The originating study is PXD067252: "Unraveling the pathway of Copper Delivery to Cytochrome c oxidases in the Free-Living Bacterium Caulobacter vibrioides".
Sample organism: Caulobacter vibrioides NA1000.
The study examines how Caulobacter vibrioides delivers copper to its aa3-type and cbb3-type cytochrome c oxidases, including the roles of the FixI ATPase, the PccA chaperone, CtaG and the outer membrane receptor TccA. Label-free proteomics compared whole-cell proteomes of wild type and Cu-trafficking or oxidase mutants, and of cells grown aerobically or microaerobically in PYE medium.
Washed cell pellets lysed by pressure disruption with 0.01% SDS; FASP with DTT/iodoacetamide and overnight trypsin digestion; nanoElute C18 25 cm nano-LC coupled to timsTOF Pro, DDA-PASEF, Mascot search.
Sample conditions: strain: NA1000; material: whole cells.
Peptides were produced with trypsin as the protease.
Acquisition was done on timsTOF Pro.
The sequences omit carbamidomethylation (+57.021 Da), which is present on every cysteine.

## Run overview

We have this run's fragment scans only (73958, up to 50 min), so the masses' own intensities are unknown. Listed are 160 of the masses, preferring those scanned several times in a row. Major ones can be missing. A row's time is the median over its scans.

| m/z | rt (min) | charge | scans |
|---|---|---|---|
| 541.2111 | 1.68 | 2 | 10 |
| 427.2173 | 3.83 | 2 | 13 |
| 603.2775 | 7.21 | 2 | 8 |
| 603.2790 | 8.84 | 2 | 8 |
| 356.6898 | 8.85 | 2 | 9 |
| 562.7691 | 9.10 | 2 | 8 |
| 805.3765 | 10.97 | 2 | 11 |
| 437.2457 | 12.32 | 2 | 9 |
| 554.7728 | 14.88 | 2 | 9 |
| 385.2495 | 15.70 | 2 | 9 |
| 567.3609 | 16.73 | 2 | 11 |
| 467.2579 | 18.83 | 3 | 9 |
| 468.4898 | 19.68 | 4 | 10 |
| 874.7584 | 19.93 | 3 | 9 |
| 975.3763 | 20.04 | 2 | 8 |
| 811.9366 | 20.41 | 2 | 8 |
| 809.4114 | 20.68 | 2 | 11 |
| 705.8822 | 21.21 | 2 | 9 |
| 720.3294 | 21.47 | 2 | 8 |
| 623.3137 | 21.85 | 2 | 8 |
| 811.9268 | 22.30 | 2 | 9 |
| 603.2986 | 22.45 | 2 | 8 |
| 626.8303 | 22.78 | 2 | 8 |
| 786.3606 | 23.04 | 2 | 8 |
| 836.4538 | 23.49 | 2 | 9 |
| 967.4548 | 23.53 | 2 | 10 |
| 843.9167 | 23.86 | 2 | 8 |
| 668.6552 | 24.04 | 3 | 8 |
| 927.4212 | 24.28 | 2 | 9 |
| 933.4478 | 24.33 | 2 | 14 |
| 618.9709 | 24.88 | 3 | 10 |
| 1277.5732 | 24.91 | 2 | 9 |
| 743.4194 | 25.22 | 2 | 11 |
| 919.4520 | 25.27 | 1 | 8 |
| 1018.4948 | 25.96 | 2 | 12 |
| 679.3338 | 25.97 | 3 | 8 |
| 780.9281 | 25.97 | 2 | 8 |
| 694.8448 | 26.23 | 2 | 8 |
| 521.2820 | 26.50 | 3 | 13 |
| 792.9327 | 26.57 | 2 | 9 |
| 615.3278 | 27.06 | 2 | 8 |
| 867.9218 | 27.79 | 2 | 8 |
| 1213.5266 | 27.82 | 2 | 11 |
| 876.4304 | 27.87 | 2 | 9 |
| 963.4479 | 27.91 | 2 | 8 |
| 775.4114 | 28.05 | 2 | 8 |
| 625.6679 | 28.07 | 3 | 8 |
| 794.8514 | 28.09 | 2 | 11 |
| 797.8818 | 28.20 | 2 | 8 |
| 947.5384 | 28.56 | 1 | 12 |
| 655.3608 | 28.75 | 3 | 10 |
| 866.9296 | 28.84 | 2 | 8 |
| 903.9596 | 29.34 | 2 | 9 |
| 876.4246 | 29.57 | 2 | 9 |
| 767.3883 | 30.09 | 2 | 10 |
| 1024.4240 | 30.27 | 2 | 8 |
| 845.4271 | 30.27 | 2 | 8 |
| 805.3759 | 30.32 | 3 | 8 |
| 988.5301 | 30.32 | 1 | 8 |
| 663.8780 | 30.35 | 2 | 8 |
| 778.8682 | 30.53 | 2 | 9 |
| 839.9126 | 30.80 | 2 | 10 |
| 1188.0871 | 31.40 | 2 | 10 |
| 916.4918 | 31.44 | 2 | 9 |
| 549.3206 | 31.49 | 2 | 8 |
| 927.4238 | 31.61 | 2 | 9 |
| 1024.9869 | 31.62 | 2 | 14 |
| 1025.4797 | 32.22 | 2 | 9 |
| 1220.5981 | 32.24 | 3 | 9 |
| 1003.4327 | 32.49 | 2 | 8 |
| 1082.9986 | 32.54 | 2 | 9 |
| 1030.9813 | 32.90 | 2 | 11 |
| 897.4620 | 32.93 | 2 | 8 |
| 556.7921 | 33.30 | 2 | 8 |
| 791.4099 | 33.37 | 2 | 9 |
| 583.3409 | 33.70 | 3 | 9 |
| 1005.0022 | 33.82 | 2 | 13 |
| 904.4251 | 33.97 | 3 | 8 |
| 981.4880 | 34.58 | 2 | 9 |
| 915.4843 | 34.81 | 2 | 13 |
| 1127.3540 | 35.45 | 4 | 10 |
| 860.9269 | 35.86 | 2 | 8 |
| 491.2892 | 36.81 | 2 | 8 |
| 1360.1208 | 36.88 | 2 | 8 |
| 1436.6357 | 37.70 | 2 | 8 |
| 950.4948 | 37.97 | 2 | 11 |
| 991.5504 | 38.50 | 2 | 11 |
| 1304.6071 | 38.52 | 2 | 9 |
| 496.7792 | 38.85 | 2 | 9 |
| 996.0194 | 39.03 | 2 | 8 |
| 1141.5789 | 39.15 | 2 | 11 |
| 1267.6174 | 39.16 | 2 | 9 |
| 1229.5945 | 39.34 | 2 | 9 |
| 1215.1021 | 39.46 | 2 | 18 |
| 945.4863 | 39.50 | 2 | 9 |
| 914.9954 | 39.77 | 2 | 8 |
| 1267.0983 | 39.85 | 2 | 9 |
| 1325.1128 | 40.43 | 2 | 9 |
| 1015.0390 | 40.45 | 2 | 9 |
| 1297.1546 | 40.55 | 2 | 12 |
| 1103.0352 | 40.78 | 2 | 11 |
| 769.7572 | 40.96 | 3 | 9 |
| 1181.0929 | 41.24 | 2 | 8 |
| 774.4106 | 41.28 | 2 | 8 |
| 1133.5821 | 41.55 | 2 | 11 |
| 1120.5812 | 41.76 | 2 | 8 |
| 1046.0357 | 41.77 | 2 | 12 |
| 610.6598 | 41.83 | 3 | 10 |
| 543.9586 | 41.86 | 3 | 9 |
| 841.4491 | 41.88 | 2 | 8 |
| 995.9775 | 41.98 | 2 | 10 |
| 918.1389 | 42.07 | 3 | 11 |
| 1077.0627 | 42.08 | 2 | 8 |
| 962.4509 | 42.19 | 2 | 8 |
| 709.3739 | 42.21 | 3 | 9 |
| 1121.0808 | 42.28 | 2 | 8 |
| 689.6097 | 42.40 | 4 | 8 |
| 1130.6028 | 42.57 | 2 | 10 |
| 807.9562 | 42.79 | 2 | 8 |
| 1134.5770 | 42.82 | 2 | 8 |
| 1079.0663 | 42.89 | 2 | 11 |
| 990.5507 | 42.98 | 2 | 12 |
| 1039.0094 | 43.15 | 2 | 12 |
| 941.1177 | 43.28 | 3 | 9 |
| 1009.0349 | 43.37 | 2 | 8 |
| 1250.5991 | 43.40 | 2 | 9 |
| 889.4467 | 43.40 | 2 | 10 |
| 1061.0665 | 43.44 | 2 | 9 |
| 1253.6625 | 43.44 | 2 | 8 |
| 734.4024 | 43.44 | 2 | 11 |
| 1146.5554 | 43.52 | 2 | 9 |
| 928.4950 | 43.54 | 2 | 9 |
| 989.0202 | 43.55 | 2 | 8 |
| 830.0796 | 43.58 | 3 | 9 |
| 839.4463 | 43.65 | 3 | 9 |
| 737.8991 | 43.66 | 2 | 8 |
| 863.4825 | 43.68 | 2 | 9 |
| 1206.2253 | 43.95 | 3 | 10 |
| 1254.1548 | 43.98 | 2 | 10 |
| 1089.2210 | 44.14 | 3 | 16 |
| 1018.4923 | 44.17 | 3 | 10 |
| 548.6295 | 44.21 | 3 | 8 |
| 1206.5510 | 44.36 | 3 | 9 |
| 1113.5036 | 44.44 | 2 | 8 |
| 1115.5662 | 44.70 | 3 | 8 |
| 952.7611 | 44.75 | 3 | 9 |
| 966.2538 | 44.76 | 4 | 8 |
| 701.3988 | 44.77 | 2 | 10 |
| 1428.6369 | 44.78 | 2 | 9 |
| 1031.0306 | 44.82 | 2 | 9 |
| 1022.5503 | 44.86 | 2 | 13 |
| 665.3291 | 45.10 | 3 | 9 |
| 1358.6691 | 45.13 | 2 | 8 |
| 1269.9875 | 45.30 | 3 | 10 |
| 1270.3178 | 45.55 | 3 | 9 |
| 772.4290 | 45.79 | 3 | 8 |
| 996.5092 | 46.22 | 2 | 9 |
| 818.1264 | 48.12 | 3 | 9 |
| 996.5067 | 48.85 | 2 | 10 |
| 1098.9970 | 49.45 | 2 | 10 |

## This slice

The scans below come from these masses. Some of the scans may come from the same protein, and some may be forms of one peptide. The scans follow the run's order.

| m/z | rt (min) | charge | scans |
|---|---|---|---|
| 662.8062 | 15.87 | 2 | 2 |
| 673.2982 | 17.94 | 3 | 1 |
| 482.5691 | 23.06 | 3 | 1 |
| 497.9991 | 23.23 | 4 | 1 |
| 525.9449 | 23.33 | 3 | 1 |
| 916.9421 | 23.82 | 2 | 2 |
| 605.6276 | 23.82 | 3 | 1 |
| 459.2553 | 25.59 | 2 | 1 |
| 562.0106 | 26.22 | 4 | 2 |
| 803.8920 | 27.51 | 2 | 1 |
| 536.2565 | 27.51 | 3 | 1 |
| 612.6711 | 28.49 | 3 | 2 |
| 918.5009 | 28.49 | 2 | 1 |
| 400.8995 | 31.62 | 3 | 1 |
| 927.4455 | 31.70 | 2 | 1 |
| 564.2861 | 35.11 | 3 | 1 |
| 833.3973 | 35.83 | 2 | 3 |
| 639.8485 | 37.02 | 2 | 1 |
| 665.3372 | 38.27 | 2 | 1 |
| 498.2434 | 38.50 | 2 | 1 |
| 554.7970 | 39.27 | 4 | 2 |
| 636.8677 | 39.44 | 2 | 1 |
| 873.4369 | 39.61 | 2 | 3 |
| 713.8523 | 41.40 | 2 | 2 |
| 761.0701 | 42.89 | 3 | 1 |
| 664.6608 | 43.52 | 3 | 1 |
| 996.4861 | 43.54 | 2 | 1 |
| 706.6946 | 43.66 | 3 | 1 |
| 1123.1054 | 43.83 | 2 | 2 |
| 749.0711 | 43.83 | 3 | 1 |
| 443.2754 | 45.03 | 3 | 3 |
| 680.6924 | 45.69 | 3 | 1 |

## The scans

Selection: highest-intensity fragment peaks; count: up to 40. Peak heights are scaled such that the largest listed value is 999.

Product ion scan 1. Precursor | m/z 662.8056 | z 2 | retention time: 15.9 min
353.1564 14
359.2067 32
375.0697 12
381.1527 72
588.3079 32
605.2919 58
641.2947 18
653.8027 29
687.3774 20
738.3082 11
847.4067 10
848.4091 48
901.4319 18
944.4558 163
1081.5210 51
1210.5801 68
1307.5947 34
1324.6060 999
Peaks accounted for:
353.1564  a4
359.2067  y3
381.1527  b4
588.3079  y6
605.2919  y12 2+
653.8027  p-H2O 2+
687.3774  y7
847.4067  y8
944.4558  y9
1081.5210  y10
1324.6060  p
Ranked matches: {"DGAHPCVGATPSR": "very high, 99%"}

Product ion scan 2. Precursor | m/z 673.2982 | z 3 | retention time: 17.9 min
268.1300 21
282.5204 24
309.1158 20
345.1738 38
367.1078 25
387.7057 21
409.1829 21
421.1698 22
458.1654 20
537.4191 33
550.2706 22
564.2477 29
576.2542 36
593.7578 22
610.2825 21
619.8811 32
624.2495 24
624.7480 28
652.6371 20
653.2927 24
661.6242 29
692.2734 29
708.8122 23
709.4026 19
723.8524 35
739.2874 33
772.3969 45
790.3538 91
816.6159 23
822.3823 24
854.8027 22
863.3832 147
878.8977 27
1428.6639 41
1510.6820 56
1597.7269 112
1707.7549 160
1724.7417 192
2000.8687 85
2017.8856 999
Peaks accounted for:
345.1738  y3-CH4SO
409.1829  y3
421.1698  b3
692.2734  b11 2+
739.2874  internal-PDHHHD
772.3969  y6
790.3538  y13-H2O 2+
863.3832  y14 2+
1510.6820  y12
1597.7269  y13
1707.7549  y14-H2O
1724.7417  b14
2017.8856  p
Ranked matches: {"YEQSPDHHHDHLIDM[Oxidation]K": "high, 90%"}

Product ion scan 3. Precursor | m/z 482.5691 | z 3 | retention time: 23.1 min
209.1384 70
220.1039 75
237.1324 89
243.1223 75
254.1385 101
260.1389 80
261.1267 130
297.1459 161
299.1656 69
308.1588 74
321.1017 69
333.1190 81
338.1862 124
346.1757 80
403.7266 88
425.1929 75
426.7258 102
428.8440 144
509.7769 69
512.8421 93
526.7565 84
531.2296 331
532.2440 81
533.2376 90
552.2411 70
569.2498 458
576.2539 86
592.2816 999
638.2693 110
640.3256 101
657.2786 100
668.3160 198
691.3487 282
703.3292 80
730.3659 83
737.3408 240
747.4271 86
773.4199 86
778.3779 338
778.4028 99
Peaks accounted for:
209.1384  a2
237.1324  b2
333.1190  internal-GSMG
338.1862  y2
346.1757  y7 2+
569.2498  b6
592.2816  y6
668.3160  b7
691.3487  y7
737.3408  b8-H2O
778.3779  y8
Ranked matches: {"VHGSMGVSVGT[Dehydrated]GGYR": "very low, 35%"}

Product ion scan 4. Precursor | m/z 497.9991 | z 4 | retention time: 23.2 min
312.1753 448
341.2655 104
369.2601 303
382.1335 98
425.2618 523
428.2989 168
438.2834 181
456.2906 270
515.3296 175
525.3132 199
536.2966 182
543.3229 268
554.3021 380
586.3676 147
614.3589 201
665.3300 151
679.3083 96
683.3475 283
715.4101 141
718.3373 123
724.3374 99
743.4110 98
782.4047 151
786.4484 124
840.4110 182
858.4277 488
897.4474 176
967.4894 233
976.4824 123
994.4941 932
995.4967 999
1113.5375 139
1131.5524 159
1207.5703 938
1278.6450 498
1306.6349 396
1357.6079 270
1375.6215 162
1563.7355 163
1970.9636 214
Peaks accounted for:
312.1753  y2
341.2655  a3
369.2601  b3
382.1335  internal-EDH
425.2618  y3
428.2989  a4
438.2834  b4-H2O
456.2906  b4
515.3296  a5
525.3132  b5-H2O
536.2966  y4-H2O
543.3229  b5
554.3021  y4
586.3676  a6
614.3589  b6
665.3300  y5-H2O
679.3083  y11-H2O 2+
683.3475  y5
715.4101  a7
718.3373  b13 2+
743.4110  b7
782.4047  y6
840.4110  b8-H2O
858.4277  b8
897.4474  y7
967.4894  a9
976.4824  y8-H2O
994.4941  y8
995.4967  b9
1113.5375  y9-H2O
1131.5524  y9
1207.5703  b11
1278.6450  a12
1306.6349  b12
1357.6079  y11-H2O
1375.6215  y11
Ranked matches: {"RVLSSAEDHPDVEELHR": "very high, 99%"}

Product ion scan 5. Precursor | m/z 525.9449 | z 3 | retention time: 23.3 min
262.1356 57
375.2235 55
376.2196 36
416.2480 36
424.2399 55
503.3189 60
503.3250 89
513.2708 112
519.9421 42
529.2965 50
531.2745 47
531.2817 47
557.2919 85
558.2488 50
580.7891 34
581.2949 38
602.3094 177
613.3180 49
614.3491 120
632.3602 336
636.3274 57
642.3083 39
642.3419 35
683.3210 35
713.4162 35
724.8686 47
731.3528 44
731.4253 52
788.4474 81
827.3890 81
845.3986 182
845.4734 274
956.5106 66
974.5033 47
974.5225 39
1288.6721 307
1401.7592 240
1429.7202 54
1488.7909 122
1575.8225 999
Peaks accounted for:
262.1356  y2
375.2235  y3
416.2480  b4
503.3189  y4
513.2708  b5-H2O
519.9421  p-H2O 3+
531.2745  b5
580.7891  y11 2+
581.2949  y11 2+ isotope
602.3094  b6
614.3491  y5-H2O
632.3602  y5
636.3274  y12-NH3 2+
713.4162  y6-H2O
731.3528  b7
731.4253  y6
788.4474  y7
827.3890  b9-H2O
845.3986  b9
845.4734  y8
956.5106  y9-H2O
974.5225  y9
1288.6721  y12
1401.7592  y13
1429.7202  b14
1488.7909  y14
1575.8225  p
Ranked matches: {"SSLKDAEGGVEKLDK": "very high, 99%"}

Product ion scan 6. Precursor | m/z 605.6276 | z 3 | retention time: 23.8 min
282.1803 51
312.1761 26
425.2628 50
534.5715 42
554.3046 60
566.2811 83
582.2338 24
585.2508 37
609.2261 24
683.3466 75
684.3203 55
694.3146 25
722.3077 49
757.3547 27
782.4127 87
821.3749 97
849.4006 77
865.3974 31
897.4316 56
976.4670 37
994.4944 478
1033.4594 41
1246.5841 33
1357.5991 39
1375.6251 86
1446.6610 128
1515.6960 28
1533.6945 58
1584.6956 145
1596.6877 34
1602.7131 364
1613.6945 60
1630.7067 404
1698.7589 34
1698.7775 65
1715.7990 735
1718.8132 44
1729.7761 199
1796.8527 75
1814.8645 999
Compared with scan 4, this peptide measures about 174.11 Da lighter. The peaks in common include that scan's y2, y3, y4, y5, y6, y8 and y11. Shifted by that mass: that scan's b4 to 282.1803 (b3 here), b8 to 684.3203 (b7 here), b9 to 821.3749 (b8 here), b11 to 1033.4594 (b10 here).
Peaks accounted for:
282.1803  b3
312.1761  y2
425.2628  y3
554.3046  y4
566.2811  y9 2+
683.3466  y5
684.3203  b7
782.4127  y6
821.3749  b8
849.4006  y15-H2O 2+
994.4944  y8
1033.4594  b10
1246.5841  y10
1375.6251  y11
1446.6610  y12
1515.6960  y13-H2O
1533.6945  y13
1584.6956  y14-H2O
1602.7131  y14
1698.7775  y15-NH3
1715.7990  y15
1814.8645  p
Ranked matches: {"VLS[Dehydrated]SAEDHPDVEELHR": "moderate, 65%", "VLSS[Dehydrated]AEDHPDVEELHR": "very low, 25%"}
Same sequence; the site is what is uncertain.

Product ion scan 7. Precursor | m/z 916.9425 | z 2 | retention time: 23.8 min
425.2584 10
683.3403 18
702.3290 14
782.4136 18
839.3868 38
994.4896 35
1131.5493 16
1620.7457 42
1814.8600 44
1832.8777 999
Relative to scan 4, this peptide measures about 156.10 Da lighter. Recurring here: scan 4's y3, y5, y6, y8 and y9. Shifted by that mass: scan 4's b8 to 702.3290 (b7 here), b9 to 839.3868 (b8 here).
Peaks accounted for:
425.2584  y3
683.3403  y5
702.3290  b7
782.4136  y6
839.3868  b8
994.4896  y8
1131.5493  y9
1832.8777  p
Ranked matches: {"VLSSAEDHPDVEELHR": "high, 90%"}

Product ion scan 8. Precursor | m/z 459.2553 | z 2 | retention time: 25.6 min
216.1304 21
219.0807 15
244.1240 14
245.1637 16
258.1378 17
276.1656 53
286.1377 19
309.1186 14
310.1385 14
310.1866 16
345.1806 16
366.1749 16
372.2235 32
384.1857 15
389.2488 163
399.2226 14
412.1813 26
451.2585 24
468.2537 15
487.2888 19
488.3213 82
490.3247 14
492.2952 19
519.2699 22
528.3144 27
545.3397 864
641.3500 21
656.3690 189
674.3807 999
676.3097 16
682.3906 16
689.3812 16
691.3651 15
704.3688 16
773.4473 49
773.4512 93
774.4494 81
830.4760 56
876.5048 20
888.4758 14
Peaks accounted for:
216.1304  a3
276.1656  y2
286.1377  internal-GVE
372.2235  y3-NH3
389.2488  y3
399.2226  internal-EGVL
412.1813  b5-H2O
488.3213  y4
528.3144  y5-NH3
545.3397  y5
656.3690  y6-H2O
674.3807  y6
773.4512  y7
774.4494  y7 isotope
830.4760  y8
Ranked matches: {"SGVEGVLTR": "very high, 99%"}

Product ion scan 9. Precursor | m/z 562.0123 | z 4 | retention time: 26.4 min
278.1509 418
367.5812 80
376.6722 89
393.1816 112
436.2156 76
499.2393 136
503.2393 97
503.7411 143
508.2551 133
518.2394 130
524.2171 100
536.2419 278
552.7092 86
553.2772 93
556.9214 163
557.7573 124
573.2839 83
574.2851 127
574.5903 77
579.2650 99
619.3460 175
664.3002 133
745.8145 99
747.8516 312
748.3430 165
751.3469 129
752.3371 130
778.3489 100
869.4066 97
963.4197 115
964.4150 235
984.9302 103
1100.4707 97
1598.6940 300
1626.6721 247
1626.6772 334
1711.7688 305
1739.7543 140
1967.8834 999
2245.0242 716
Peaks accounted for:
278.1509  y2
393.1816  y3
436.2156  y7 2+
518.2394  b4-H2O
536.2419  b4
557.7573  p-NH3 4+
573.2839  y9 2+
619.3460  y5
664.3002  b5
747.8516  y12 2+
751.3469  b6
963.4197  b8
1100.4707  b9
1626.6772  b13
1711.7688  a14
1739.7543  b14
1967.8834  b16
2245.0242  p
Ranked matches: {"SRYEQSPDHHHDHLIDMK": "very high, 99%"}

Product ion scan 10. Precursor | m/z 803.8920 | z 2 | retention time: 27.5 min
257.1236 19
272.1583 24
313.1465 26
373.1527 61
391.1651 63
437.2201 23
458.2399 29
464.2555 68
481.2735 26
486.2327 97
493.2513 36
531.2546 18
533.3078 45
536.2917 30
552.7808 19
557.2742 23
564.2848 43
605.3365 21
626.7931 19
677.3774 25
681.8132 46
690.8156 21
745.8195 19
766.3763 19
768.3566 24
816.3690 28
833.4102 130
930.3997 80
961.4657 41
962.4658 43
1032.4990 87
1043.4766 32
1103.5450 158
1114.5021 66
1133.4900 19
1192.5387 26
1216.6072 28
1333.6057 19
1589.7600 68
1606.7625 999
Peaks accounted for:
437.2201  y3
493.2513  b5
536.2917  a6
564.2848  b6
677.3774  b7
681.8132  y11-NH3 2+
930.3997  y7
1043.4766  y8
1114.5021  y9
1606.7625  p
Ranked matches: {"VGAQHALTNDYFDR": "high, 90%"}

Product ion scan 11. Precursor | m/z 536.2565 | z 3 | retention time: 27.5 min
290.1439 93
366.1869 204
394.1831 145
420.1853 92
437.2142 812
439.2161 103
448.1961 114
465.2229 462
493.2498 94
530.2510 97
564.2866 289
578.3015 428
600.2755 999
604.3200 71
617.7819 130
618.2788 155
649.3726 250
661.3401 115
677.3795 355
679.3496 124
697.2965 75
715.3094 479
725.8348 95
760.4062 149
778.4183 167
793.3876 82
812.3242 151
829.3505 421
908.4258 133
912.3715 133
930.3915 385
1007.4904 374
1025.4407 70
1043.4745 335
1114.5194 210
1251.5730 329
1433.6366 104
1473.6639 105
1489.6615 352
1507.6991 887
Same neutral mass as scan 10, in a different charge state and at about the same time. Recurring here: scan 10's b5, b6, b7, y3, y7, y8 and y9.
Peaks accounted for:
290.1439  y2
394.1831  internal-GAQH
420.1853  y3-NH3
437.2142  y3
493.2498  b5
530.2510  p-H2O 3+
564.2866  b6
600.2755  y4
617.7819  y10-NH3 2+
618.2788  y10-NH3 2+ isotope
649.3726  a7
677.3795  b7
697.2965  y5-H2O
715.3094  y5
725.8348  y12 2+
760.4062  b8-H2O
778.4183  b8
812.3242  y6-NH3
829.3505  y6
912.3715  y7-H2O
930.3915  y7
1007.4904  b10
1043.4745  y8
1114.5194  y9
1251.5730  y10
1433.6366  y12-NH3
1489.6615  y13-H2O
1507.6991  y13
Ranked matches: {"VGAQHALTNDYFDR": "very high, 99%"}

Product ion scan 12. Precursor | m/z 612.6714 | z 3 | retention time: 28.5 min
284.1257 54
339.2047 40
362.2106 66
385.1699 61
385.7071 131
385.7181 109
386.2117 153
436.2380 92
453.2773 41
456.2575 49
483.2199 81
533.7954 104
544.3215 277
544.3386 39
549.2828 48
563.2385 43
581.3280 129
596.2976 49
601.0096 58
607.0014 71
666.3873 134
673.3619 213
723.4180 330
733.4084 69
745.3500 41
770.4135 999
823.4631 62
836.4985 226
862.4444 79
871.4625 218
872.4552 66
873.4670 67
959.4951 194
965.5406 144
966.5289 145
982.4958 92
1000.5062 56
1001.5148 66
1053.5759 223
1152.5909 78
Peaks accounted for:
339.2047  internal-PIAG
362.2106  b8 2+
385.7071  y6 2+
436.2380  y7 2+
483.2199  internal-PEQQ
533.7954  b11 2+
544.3215  y4
581.3280  internal-PIAGLE
607.0014  p-NH3 3+
666.3873  b7
673.3619  y5
723.4180  b8
770.4135  y6
836.4985  b9
871.4625  y7
965.5406  b10
982.4958  y8-H2O
1000.5062  y8
1001.5148  y8 isotope
1152.5909  y10-H2O
Ranked matches: {"AANKPIAGLETPEQQIR": "high, 90%"}

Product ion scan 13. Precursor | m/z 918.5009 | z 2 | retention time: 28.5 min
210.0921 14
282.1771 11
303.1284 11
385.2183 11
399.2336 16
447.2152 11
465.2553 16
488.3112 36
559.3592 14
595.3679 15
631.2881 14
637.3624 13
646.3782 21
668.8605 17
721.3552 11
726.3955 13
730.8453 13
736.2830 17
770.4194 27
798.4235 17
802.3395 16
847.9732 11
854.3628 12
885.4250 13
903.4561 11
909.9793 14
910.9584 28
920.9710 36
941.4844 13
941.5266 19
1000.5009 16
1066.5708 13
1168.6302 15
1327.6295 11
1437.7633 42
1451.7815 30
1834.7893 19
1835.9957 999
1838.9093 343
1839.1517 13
Peaks accounted for:
385.2183  b4
399.2336  y3-NH3
668.8605  y12-H2O 2+
726.3955  y13 2+
770.4194  y6
909.9793  p-NH3 2+
1000.5009  y8
1066.5708  b11
1451.7815  y13
1835.9957  p
Ranked matches: {"AANKPIAGLETPEQQIR": "high, 90%"}

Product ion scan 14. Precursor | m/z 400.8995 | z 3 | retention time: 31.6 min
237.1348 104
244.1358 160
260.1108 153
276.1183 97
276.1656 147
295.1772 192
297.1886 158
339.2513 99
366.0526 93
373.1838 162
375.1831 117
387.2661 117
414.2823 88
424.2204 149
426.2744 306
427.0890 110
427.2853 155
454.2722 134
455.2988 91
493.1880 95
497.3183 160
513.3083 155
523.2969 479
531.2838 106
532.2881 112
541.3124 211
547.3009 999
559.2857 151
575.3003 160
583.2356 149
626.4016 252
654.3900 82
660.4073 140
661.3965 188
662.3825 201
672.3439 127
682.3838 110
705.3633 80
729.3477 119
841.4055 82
Peaks accounted for:
244.1358  b2
387.2661  y3
454.2722  b4
513.3083  a5
523.2969  b5-H2O
541.3124  b5
547.3009  y4
654.3900  b6
Ranked matches: {"SRPLSICVLR": "very high, 99%"}

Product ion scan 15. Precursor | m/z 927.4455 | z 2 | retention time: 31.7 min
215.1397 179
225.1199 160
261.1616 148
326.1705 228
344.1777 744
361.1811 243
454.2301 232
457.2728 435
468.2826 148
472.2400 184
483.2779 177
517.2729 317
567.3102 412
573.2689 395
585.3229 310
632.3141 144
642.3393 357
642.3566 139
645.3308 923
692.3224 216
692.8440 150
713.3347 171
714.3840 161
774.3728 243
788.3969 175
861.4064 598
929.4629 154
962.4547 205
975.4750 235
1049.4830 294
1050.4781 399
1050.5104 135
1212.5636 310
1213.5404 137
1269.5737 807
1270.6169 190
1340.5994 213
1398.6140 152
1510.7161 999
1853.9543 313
Peaks accounted for:
215.1397  b2
326.1705  b3-H2O
344.1777  b3
361.1811  y3
457.2728  b4
517.2729  y5
567.3102  b6-H2O
585.3229  b6
642.3393  b7
645.3308  y7
774.3728  y8
861.4064  y9
962.4547  y10
975.4750  b10-H2O
1049.4830  y11
1212.5636  y12
1269.5737  y13
1340.5994  y14
1510.7161  y16
Ranked matches: {"TIELGAGYSTSEGAGVDAR": "very high, 99%"}

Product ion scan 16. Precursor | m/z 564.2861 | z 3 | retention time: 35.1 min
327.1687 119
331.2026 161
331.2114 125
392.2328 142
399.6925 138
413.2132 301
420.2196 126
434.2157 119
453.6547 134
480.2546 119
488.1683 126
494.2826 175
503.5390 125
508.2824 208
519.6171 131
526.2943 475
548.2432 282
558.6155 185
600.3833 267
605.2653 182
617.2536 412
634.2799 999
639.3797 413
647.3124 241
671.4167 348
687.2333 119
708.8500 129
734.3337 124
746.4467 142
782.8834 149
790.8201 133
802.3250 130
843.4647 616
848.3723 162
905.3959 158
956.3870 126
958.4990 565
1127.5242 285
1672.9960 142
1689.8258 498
Peaks accounted for: no ion series assigned
Ranked matches: unassigned

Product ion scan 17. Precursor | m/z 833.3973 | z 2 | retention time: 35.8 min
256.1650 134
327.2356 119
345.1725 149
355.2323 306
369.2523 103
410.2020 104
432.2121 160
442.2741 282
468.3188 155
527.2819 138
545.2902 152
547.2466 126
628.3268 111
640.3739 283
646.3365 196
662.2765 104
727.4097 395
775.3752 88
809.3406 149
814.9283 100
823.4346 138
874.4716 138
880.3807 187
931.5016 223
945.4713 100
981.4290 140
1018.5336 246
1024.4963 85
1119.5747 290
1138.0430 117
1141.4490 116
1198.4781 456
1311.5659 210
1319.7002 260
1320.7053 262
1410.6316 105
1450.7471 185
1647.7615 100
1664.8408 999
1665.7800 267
Peaks accounted for:
256.1650  b3
355.2323  b4
468.3188  b5
547.2466  y5
662.2765  y6
809.3406  y7
880.3807  y8
981.4290  y9
1141.4490  y10
1198.4781  y11
1311.5659  y12
1410.6316  y13
1665.7800  p
Ranked matches: {"IAAVIGCTAFDAGEDR": "very high, 99%"}
Apparently also in the isolation window: TSGVSLTSGFSPTPVAR, charge 2, m/z 832.44; its peaks: b5 432.2121, y4 442.2741, b6 545.2902, y6 640.3739, b7 646.3365, y7 727.4097, y8 874.4716, y9 931.5016, y10 1018.5336, b11 1024.4963, y11 1119.5747, y13 1319.7002

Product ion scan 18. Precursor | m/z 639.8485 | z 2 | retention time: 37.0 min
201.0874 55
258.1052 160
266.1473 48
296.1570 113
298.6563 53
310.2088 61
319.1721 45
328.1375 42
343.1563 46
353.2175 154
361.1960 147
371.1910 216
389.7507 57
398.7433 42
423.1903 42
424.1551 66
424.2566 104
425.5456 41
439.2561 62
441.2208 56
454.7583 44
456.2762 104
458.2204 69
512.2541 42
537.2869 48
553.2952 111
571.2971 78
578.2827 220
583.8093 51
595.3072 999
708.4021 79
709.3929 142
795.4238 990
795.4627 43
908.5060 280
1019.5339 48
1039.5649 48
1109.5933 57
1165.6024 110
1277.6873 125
Peaks accounted for:
201.0874  internal-AE
258.1052  internal-GAE
361.1960  y2
371.1910  b4
454.7583  y7 2+
553.2952  b6-H2O
578.2827  y4-NH3
595.3072  y4
795.4238  y6
908.5060  y7
1019.5339  y8-H2O
1165.6024  y10
Ranked matches: {"LGAEISLPHWR": "very high, 99%"}

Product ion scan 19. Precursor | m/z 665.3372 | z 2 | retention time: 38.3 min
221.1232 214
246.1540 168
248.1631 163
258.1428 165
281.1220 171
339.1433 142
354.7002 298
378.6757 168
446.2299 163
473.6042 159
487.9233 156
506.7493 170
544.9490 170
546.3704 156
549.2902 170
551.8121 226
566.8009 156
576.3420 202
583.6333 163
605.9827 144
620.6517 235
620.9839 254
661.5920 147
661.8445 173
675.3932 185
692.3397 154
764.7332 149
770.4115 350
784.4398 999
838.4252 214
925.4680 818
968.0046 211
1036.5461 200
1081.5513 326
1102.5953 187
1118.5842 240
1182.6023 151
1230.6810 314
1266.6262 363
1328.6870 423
Peaks accounted for:
248.1631  y2
446.2299  y4-NH3
576.3420  y5
838.4252  y7
925.4680  y8
1081.5513  y10
Ranked matches: {"TFGVSFDLSQTK": "high, 90%"}

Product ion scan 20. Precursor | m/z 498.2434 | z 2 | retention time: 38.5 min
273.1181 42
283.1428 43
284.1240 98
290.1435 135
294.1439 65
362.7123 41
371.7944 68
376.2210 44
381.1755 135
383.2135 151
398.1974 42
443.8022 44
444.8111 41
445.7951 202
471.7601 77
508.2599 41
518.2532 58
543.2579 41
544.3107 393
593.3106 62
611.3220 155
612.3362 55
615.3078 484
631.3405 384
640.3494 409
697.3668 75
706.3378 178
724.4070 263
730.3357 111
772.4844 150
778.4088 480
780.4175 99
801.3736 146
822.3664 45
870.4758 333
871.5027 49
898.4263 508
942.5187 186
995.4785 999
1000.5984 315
Peaks accounted for:
273.1181  y2-NH3
284.1240  internal-PAD
290.1435  y2
381.1755  b4
518.2532  y4
615.3078  y5
706.3378  b7
730.3357  y6
801.3736  y7
898.4263  y8
995.4785  p
Ranked matches: {"PPADPLDDR": "very high, 99%"}

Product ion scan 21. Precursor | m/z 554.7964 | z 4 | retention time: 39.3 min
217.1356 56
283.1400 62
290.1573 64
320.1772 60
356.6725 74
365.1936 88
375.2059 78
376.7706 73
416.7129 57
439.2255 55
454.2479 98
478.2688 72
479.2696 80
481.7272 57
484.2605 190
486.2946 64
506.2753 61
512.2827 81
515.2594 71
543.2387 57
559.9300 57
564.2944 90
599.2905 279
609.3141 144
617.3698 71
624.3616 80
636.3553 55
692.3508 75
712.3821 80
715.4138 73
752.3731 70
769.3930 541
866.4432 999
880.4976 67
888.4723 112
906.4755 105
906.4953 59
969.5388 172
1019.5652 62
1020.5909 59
Peaks accounted for:
217.1356  a2
365.1936  internal-NIH
454.2479  b4-H2O
484.2605  y4
515.2594  y9 2+
599.2905  y5
609.3141  b5
712.3821  y6
752.3731  y7-NH3
769.3930  y7
866.4432  y8
888.4723  b8-H2O
906.4953  b8
1019.5652  b9
Ranked matches: {"MLNIHPSLLPAYPGLDTHAR": "high, 90%"}

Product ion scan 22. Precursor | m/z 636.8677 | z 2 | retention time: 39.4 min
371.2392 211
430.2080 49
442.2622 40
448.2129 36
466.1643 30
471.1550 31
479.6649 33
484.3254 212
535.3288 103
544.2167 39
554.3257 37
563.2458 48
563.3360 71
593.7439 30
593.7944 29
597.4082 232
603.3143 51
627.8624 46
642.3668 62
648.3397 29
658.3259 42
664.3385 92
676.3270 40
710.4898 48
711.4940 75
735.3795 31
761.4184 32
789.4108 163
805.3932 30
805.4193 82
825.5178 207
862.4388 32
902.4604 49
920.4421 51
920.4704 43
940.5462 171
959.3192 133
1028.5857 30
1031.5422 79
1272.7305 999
Peaks accounted for: no ion series assigned
Ranked matches: unknown

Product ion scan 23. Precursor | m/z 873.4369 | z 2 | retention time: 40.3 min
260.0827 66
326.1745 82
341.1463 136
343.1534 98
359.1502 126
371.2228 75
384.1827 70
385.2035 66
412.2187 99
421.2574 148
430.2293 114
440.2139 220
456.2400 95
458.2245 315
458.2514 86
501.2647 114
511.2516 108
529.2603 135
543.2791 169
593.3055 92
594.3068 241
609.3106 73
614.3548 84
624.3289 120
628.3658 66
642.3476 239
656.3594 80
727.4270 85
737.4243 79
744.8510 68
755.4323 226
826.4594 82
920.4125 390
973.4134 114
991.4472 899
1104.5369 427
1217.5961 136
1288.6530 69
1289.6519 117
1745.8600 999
Peaks accounted for:
341.1463  b4-H2O
359.1502  b4
421.2574  y3
430.2293  a5
440.2139  b5-H2O
458.2245  b5
501.2647  a6
511.2516  b6-H2O
529.2603  b6
593.3055  y5
609.3106  y11 2+
614.3548  a7
624.3289  b7-H2O
642.3476  b7
737.4243  b8-H2O
755.4323  b8
826.4594  b9
920.4125  y8
991.4472  y9
1104.5369  y10
1217.5961  y11
1288.6530  y12
1745.8600  p
Ranked matches: {"VGDSVALLAET[Dehydrated]DGDFVR": "low, 45%", "VGDSVALLAETD[Dehydrated]GDFVR": "very low, 20%", "VGDSVALLAE[Dehydrated]TDGDFVR": "very low, 20%"}
Same sequence; the site is what is uncertain.

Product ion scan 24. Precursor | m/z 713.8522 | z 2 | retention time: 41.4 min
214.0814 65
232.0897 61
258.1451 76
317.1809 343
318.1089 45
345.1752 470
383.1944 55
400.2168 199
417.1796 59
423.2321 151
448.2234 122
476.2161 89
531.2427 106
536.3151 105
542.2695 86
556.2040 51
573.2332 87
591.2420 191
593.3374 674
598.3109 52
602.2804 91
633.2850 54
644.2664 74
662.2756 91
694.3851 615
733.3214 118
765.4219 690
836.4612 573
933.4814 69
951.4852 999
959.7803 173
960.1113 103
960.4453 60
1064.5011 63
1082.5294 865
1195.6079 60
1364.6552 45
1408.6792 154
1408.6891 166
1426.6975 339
Peaks accounted for:
214.0814  b3-H2O
232.0897  b3
258.1451  internal-SGL
317.1809  a4
318.1089  internal-MDA
345.1752  b4
417.1796  internal-GLMD
423.2321  y3
448.2234  a5
476.2161  b5
536.3151  y4
573.2332  b6-H2O
591.2420  b6
593.3374  y5
598.3109  y11 2+
644.2664  b7-H2O
662.2756  b7
694.3851  y6
733.3214  b8
765.4219  y7
836.4612  y8
933.4814  y9-H2O
951.4852  y9
1064.5011  y10-H2O
1082.5294  y10
1195.6079  y11
1426.6975  p
Ranked matches: {"SSGLMDAATGLFTR": "very high, 99%"}

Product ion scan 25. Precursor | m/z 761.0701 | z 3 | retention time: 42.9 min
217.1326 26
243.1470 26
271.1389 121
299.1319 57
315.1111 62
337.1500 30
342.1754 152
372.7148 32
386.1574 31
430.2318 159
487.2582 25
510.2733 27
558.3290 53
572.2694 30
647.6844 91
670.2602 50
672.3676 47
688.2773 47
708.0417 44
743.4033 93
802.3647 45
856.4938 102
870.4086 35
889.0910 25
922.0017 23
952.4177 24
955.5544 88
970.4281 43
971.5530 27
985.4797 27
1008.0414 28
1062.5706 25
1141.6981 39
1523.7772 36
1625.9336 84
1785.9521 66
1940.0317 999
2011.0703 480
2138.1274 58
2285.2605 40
Peaks accounted for:
243.1470  a3
271.1389  b3
315.1111  internal-PGC
342.1754  b4
430.2318  y4
487.2582  internal-PFEI
558.3290  y5
672.3676  y6
688.2773  internal-PGCPFE
743.4033  y7
856.4938  y8
922.0017  y17 2+
955.5544  y9
1625.9336  y15
1785.9521  y16
1940.0317  y18
2011.0703  y19
Ranked matches: {"AAQAPGCPFEIALVLANKPDAK": "very high, 99%"}

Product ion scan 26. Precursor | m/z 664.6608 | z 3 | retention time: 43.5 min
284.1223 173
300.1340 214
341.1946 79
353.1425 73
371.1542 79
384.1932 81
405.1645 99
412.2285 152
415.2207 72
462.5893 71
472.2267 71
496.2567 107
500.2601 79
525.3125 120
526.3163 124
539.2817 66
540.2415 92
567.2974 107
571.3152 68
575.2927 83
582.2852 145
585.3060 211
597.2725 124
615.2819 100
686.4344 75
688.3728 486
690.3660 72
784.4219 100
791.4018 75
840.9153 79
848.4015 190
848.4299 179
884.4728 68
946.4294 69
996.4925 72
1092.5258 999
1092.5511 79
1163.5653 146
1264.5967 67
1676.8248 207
Peaks accounted for:
284.1223  internal-DPA
300.1340  internal-PAM
341.1946  y3
371.1542  internal-SDPA
412.2285  y4
525.3125  y5
582.2852  y10 2+
585.3060  internal-PAMLTA
597.2725  b6-H2O
615.2819  b6
688.3728  y6
848.4015  y7
996.4925  p 2+
1092.5258  y9
1163.5653  y10
1264.5967  y11
1676.8248  y15
Ranked matches: {"LSDPAMLTAPFCYLAGHK": "very high, 99%"}

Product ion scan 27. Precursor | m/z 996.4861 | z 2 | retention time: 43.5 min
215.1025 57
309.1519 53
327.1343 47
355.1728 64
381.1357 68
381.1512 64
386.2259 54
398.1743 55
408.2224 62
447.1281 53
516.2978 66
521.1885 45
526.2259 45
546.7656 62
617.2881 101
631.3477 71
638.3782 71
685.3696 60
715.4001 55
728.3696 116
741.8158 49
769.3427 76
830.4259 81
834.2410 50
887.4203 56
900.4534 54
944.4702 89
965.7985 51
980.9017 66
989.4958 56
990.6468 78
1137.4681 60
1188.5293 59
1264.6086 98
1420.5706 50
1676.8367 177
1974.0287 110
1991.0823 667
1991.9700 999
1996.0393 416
Peaks accounted for:
546.7656  y9 2+
728.3696  b7
887.4203  y16-H2O 2+
900.4534  b9
1264.6086  y11
1676.8367  y15
1991.9700  p
Ranked matches: {"LSDPAMLTAPFCYLAGHK": "low, 60%"}

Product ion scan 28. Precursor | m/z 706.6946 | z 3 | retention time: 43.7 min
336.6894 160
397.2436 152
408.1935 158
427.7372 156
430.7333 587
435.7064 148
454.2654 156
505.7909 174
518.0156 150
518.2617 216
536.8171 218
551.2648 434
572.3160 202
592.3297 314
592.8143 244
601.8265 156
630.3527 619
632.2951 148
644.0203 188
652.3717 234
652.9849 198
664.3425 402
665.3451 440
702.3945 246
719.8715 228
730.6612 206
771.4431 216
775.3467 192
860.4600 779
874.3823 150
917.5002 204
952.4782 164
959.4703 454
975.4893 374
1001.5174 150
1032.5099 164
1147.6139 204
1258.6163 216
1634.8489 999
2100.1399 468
Peaks accounted for:
397.2436  internal-PVIS
430.7333  y8 2+
435.7064  b7-H2O 2+
454.2654  b4-CH4SO
518.2617  b4
551.2648  y5
664.3425  y6
775.3467  b6
860.4600  y8
959.4703  b8
975.4893  y9
1258.6163  b11
Ranked matches: {"KLEM[Oxidation]PCIAALDPVISAMSR": "high, 90%"}

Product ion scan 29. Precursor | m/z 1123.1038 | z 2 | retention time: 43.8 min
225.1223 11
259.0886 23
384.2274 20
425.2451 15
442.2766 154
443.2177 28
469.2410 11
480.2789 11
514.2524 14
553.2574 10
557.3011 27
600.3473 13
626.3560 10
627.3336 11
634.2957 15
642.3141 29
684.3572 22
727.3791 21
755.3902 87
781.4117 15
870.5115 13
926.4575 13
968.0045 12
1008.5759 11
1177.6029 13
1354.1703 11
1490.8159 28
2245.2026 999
Peaks accounted for:
425.2451  y4-NH3
442.2766  y4
443.2177  b4
557.3011  y5
627.3336  b6
684.3572  b7
755.3902  b8
870.5115  y8
1490.8159  y14
2245.2026  p
Ranked matches: {"ALEEIAGAPGVVMHTIVDPGLR": "high, 90%"}

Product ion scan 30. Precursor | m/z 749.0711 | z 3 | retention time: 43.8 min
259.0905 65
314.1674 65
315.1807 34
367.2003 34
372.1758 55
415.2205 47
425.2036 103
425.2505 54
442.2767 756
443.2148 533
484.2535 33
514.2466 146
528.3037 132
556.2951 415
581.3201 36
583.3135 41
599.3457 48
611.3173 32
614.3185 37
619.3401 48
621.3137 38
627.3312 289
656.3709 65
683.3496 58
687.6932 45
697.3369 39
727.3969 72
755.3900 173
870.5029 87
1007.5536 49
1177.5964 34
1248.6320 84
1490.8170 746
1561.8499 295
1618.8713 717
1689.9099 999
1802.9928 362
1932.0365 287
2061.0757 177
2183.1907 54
The same neutral mass as scan 29, at another charge and at about the same time. Shared peaks include scan 29's b4, b6, b8, y4, y8 and y14.
Peaks accounted for:
259.0905  internal-EE
314.1674  b3
372.1758  internal-LEE
415.2205  a4
425.2036  b4-H2O
425.2505  y4-NH3
442.2767  y4
443.2148  b4
528.3037  a5
556.2951  b5
619.3401  y11 2+
621.3137  internal-PGVVMH
627.3312  b6
656.3709  y6
687.6932  y20 3+
727.3969  a8
755.3900  b8
870.5029  y8
1007.5536  y9
1490.8170  y14
1561.8499  y15
1618.8713  y16
1689.9099  y17
1802.9928  y18
1932.0365  y19
2061.0757  y20
Ranked matches: {"ALEEIAGAPGVVMHTIVDPGLR": "very high, 99%"}

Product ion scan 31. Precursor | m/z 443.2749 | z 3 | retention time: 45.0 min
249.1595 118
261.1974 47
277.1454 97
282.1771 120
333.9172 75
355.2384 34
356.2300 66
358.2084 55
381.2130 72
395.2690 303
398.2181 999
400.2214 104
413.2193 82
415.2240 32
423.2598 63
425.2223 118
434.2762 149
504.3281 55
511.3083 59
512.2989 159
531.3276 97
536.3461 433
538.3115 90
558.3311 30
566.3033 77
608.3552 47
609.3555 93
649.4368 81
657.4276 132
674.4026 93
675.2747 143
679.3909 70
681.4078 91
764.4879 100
Peaks accounted for:
398.2181  b3
423.2598  y3
511.3083  b4
536.3461  y4
558.3311  internal-PALLY
608.3552  b5
649.4368  y5
679.3909  b6
Ranked matches: {"LFHIPALLYLK": "very high, 99%"}

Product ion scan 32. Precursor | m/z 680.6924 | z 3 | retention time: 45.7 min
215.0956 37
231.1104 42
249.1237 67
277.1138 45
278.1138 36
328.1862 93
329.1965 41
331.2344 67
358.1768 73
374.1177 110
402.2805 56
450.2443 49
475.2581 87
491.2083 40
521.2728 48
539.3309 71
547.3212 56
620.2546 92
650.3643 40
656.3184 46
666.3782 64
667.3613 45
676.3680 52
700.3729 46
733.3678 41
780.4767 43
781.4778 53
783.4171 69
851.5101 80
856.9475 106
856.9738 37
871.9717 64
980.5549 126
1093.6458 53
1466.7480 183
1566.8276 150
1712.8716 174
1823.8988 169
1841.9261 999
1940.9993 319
Peaks accounted for:
328.1862  b3
331.2344  y3
374.1177  internal-DEE
450.2443  internal-ALQH
475.2581  b4
539.3309  y5
547.3212  y10 2+
650.3643  y6-NH3
667.3613  y12-H2O 2+
676.3680  y12 2+
780.4767  y7
783.4171  y14 2+
851.5101  y8
856.9475  y15 2+
980.5549  y9
1093.6458  y10
1466.7480  y13
1712.8716  y15
1823.8988  y16-H2O
1841.9261  y16
1940.9993  y17
Ranked matches: {"VVEFVDEEIEALQHAIAK": "very high, 99%"}

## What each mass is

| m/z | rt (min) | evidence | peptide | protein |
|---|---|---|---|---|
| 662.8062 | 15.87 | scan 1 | DGAHPCVGATPSR | Uncharacterized protein (A0A0H3C3U6) |
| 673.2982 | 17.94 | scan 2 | YEQSPDHHHDHLIDM[Oxidation]K | fur |
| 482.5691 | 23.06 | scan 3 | VHGSMGVSVGT[Dehydrated]GGYR (only a guess) | Uncharacterized protein (A0A0H3C3U6), if the peptide is right |
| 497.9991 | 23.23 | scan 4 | RVLSSAEDHPDVEELHR | fur |
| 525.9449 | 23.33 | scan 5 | SSLKDAEGGVEKLDK | TraB superfamily protein (A0A0H3CA42) |
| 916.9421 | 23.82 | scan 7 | VLSSAEDHPDVEELHR | fur |
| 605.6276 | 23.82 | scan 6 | VLS[Dehydrated]SAEDHPDVEELHR (site uncertain) | fur |
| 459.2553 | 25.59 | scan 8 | SGVEGVLTR | TraB superfamily protein (A0A0H3CA42) |
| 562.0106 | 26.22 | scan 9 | SRYEQSPDHHHDHLIDMK | fur |
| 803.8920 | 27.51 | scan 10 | VGAQHALTNDYFDR | CC_0001 |
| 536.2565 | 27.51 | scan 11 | VGAQHALTNDYFDR | CC_0001 |
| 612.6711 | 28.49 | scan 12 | AANKPIAGLETPEQQIR | TraB superfamily protein (A0A0H3CA42) |
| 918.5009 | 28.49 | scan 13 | AANKPIAGLETPEQQIR | TraB superfamily protein (A0A0H3CA42) |
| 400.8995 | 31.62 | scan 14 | SRPLSICVLR | popA |
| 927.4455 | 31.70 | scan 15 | TIELGAGYSTSEGAGVDAR | Translocation and assembly module subunit TamA (A0A0H3C7Z3) |
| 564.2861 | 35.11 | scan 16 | not assigned | - |
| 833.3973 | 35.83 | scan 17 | IAAVIGCTAFDAGEDR | popA |
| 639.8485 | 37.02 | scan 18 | LGAEISLPHWR | Translocation and assembly module subunit TamA (A0A0H3C7Z3) |
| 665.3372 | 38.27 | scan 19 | TFGVSFDLSQTK | Translocation and assembly module subunit TamA (A0A0H3C7Z3) |
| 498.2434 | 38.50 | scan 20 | PPADPLDDR | ybgF |
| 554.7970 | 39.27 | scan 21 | MLNIHPSLLPAYPGLDTHAR | purN |
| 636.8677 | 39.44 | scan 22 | not assigned | - |
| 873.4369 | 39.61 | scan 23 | VGDSVALLAET[Dehydrated]DGDFVR (site uncertain) | CCNA_01223 |
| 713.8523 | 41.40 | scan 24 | SSGLMDAATGLFTR | popA |
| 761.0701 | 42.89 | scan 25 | AAQAPGCPFEIALVLANKPDAK | purN |
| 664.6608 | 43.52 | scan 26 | LSDPAMLTAPFCYLAGHK | DUF4159 domain-containing protein (A0A0H3CBS4) |
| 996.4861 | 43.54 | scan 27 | LSDPAMLTAPFCYLAGHK (uncertain) | DUF4159 domain-containing protein (A0A0H3CBS4), if the peptide is right |
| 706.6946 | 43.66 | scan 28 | KLEM[Oxidation]PCIAALDPVISAMSR | CC_0001 |
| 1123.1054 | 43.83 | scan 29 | ALEEIAGAPGVVMHTIVDPGLR | CC_0001 |
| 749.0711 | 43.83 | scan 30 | ALEEIAGAPGVVMHTIVDPGLR | CC_0001 |
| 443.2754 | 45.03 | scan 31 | LFHIPALLYLK | popA |
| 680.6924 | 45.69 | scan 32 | VVEFVDEEIEALQHAIAK | fur |

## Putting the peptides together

- Scans 2, 4, 6, 7, 9 and 32: 5 peptides of Ferric uptake regulation protein (fur, A0A0H3C2M1). These scans cover residues 24-40, 77-94 and 98-115 of its 135 residues.
- Scans 5, 8, 12 and 13: 3 peptides of TraB superfamily protein (CCNA_02312, A0A0H3CA42). These scans cover residues 154-162, 166-182 and 198-212 of its 296 residues.
- Scans 10, 11, 28, 29 and 30: 3 peptides of Putative pyruvate, phosphate dikinase regulatory protein (CC_0001, Q9AC59). These scans cover residues 90-111, 120-138 and 148-161 of its 315 residues.
- Scans 14, 17, 24 and 31: 4 peptides of Cyclic di-GMP effector protein PopA (popA, A0A0H3C8I4). These scans cover residues 221-231, 285-298, 316-325 and 389-404 of its 441 residues.
- Scans 15, 18 and 19: 3 peptides of Translocation and assembly module subunit TamA (CCNA_01675, A0A0H3C7Z3). These scans cover residues 272-290, 316-326 and 368-379 of its 594 residues.
- Scans 21 and 25: 2 peptides of Phosphoribosylglycinamide formyltransferase (purN, A0A0H3C8S7). These scans cover residues 24-45 and 109-128 of its 193 residues.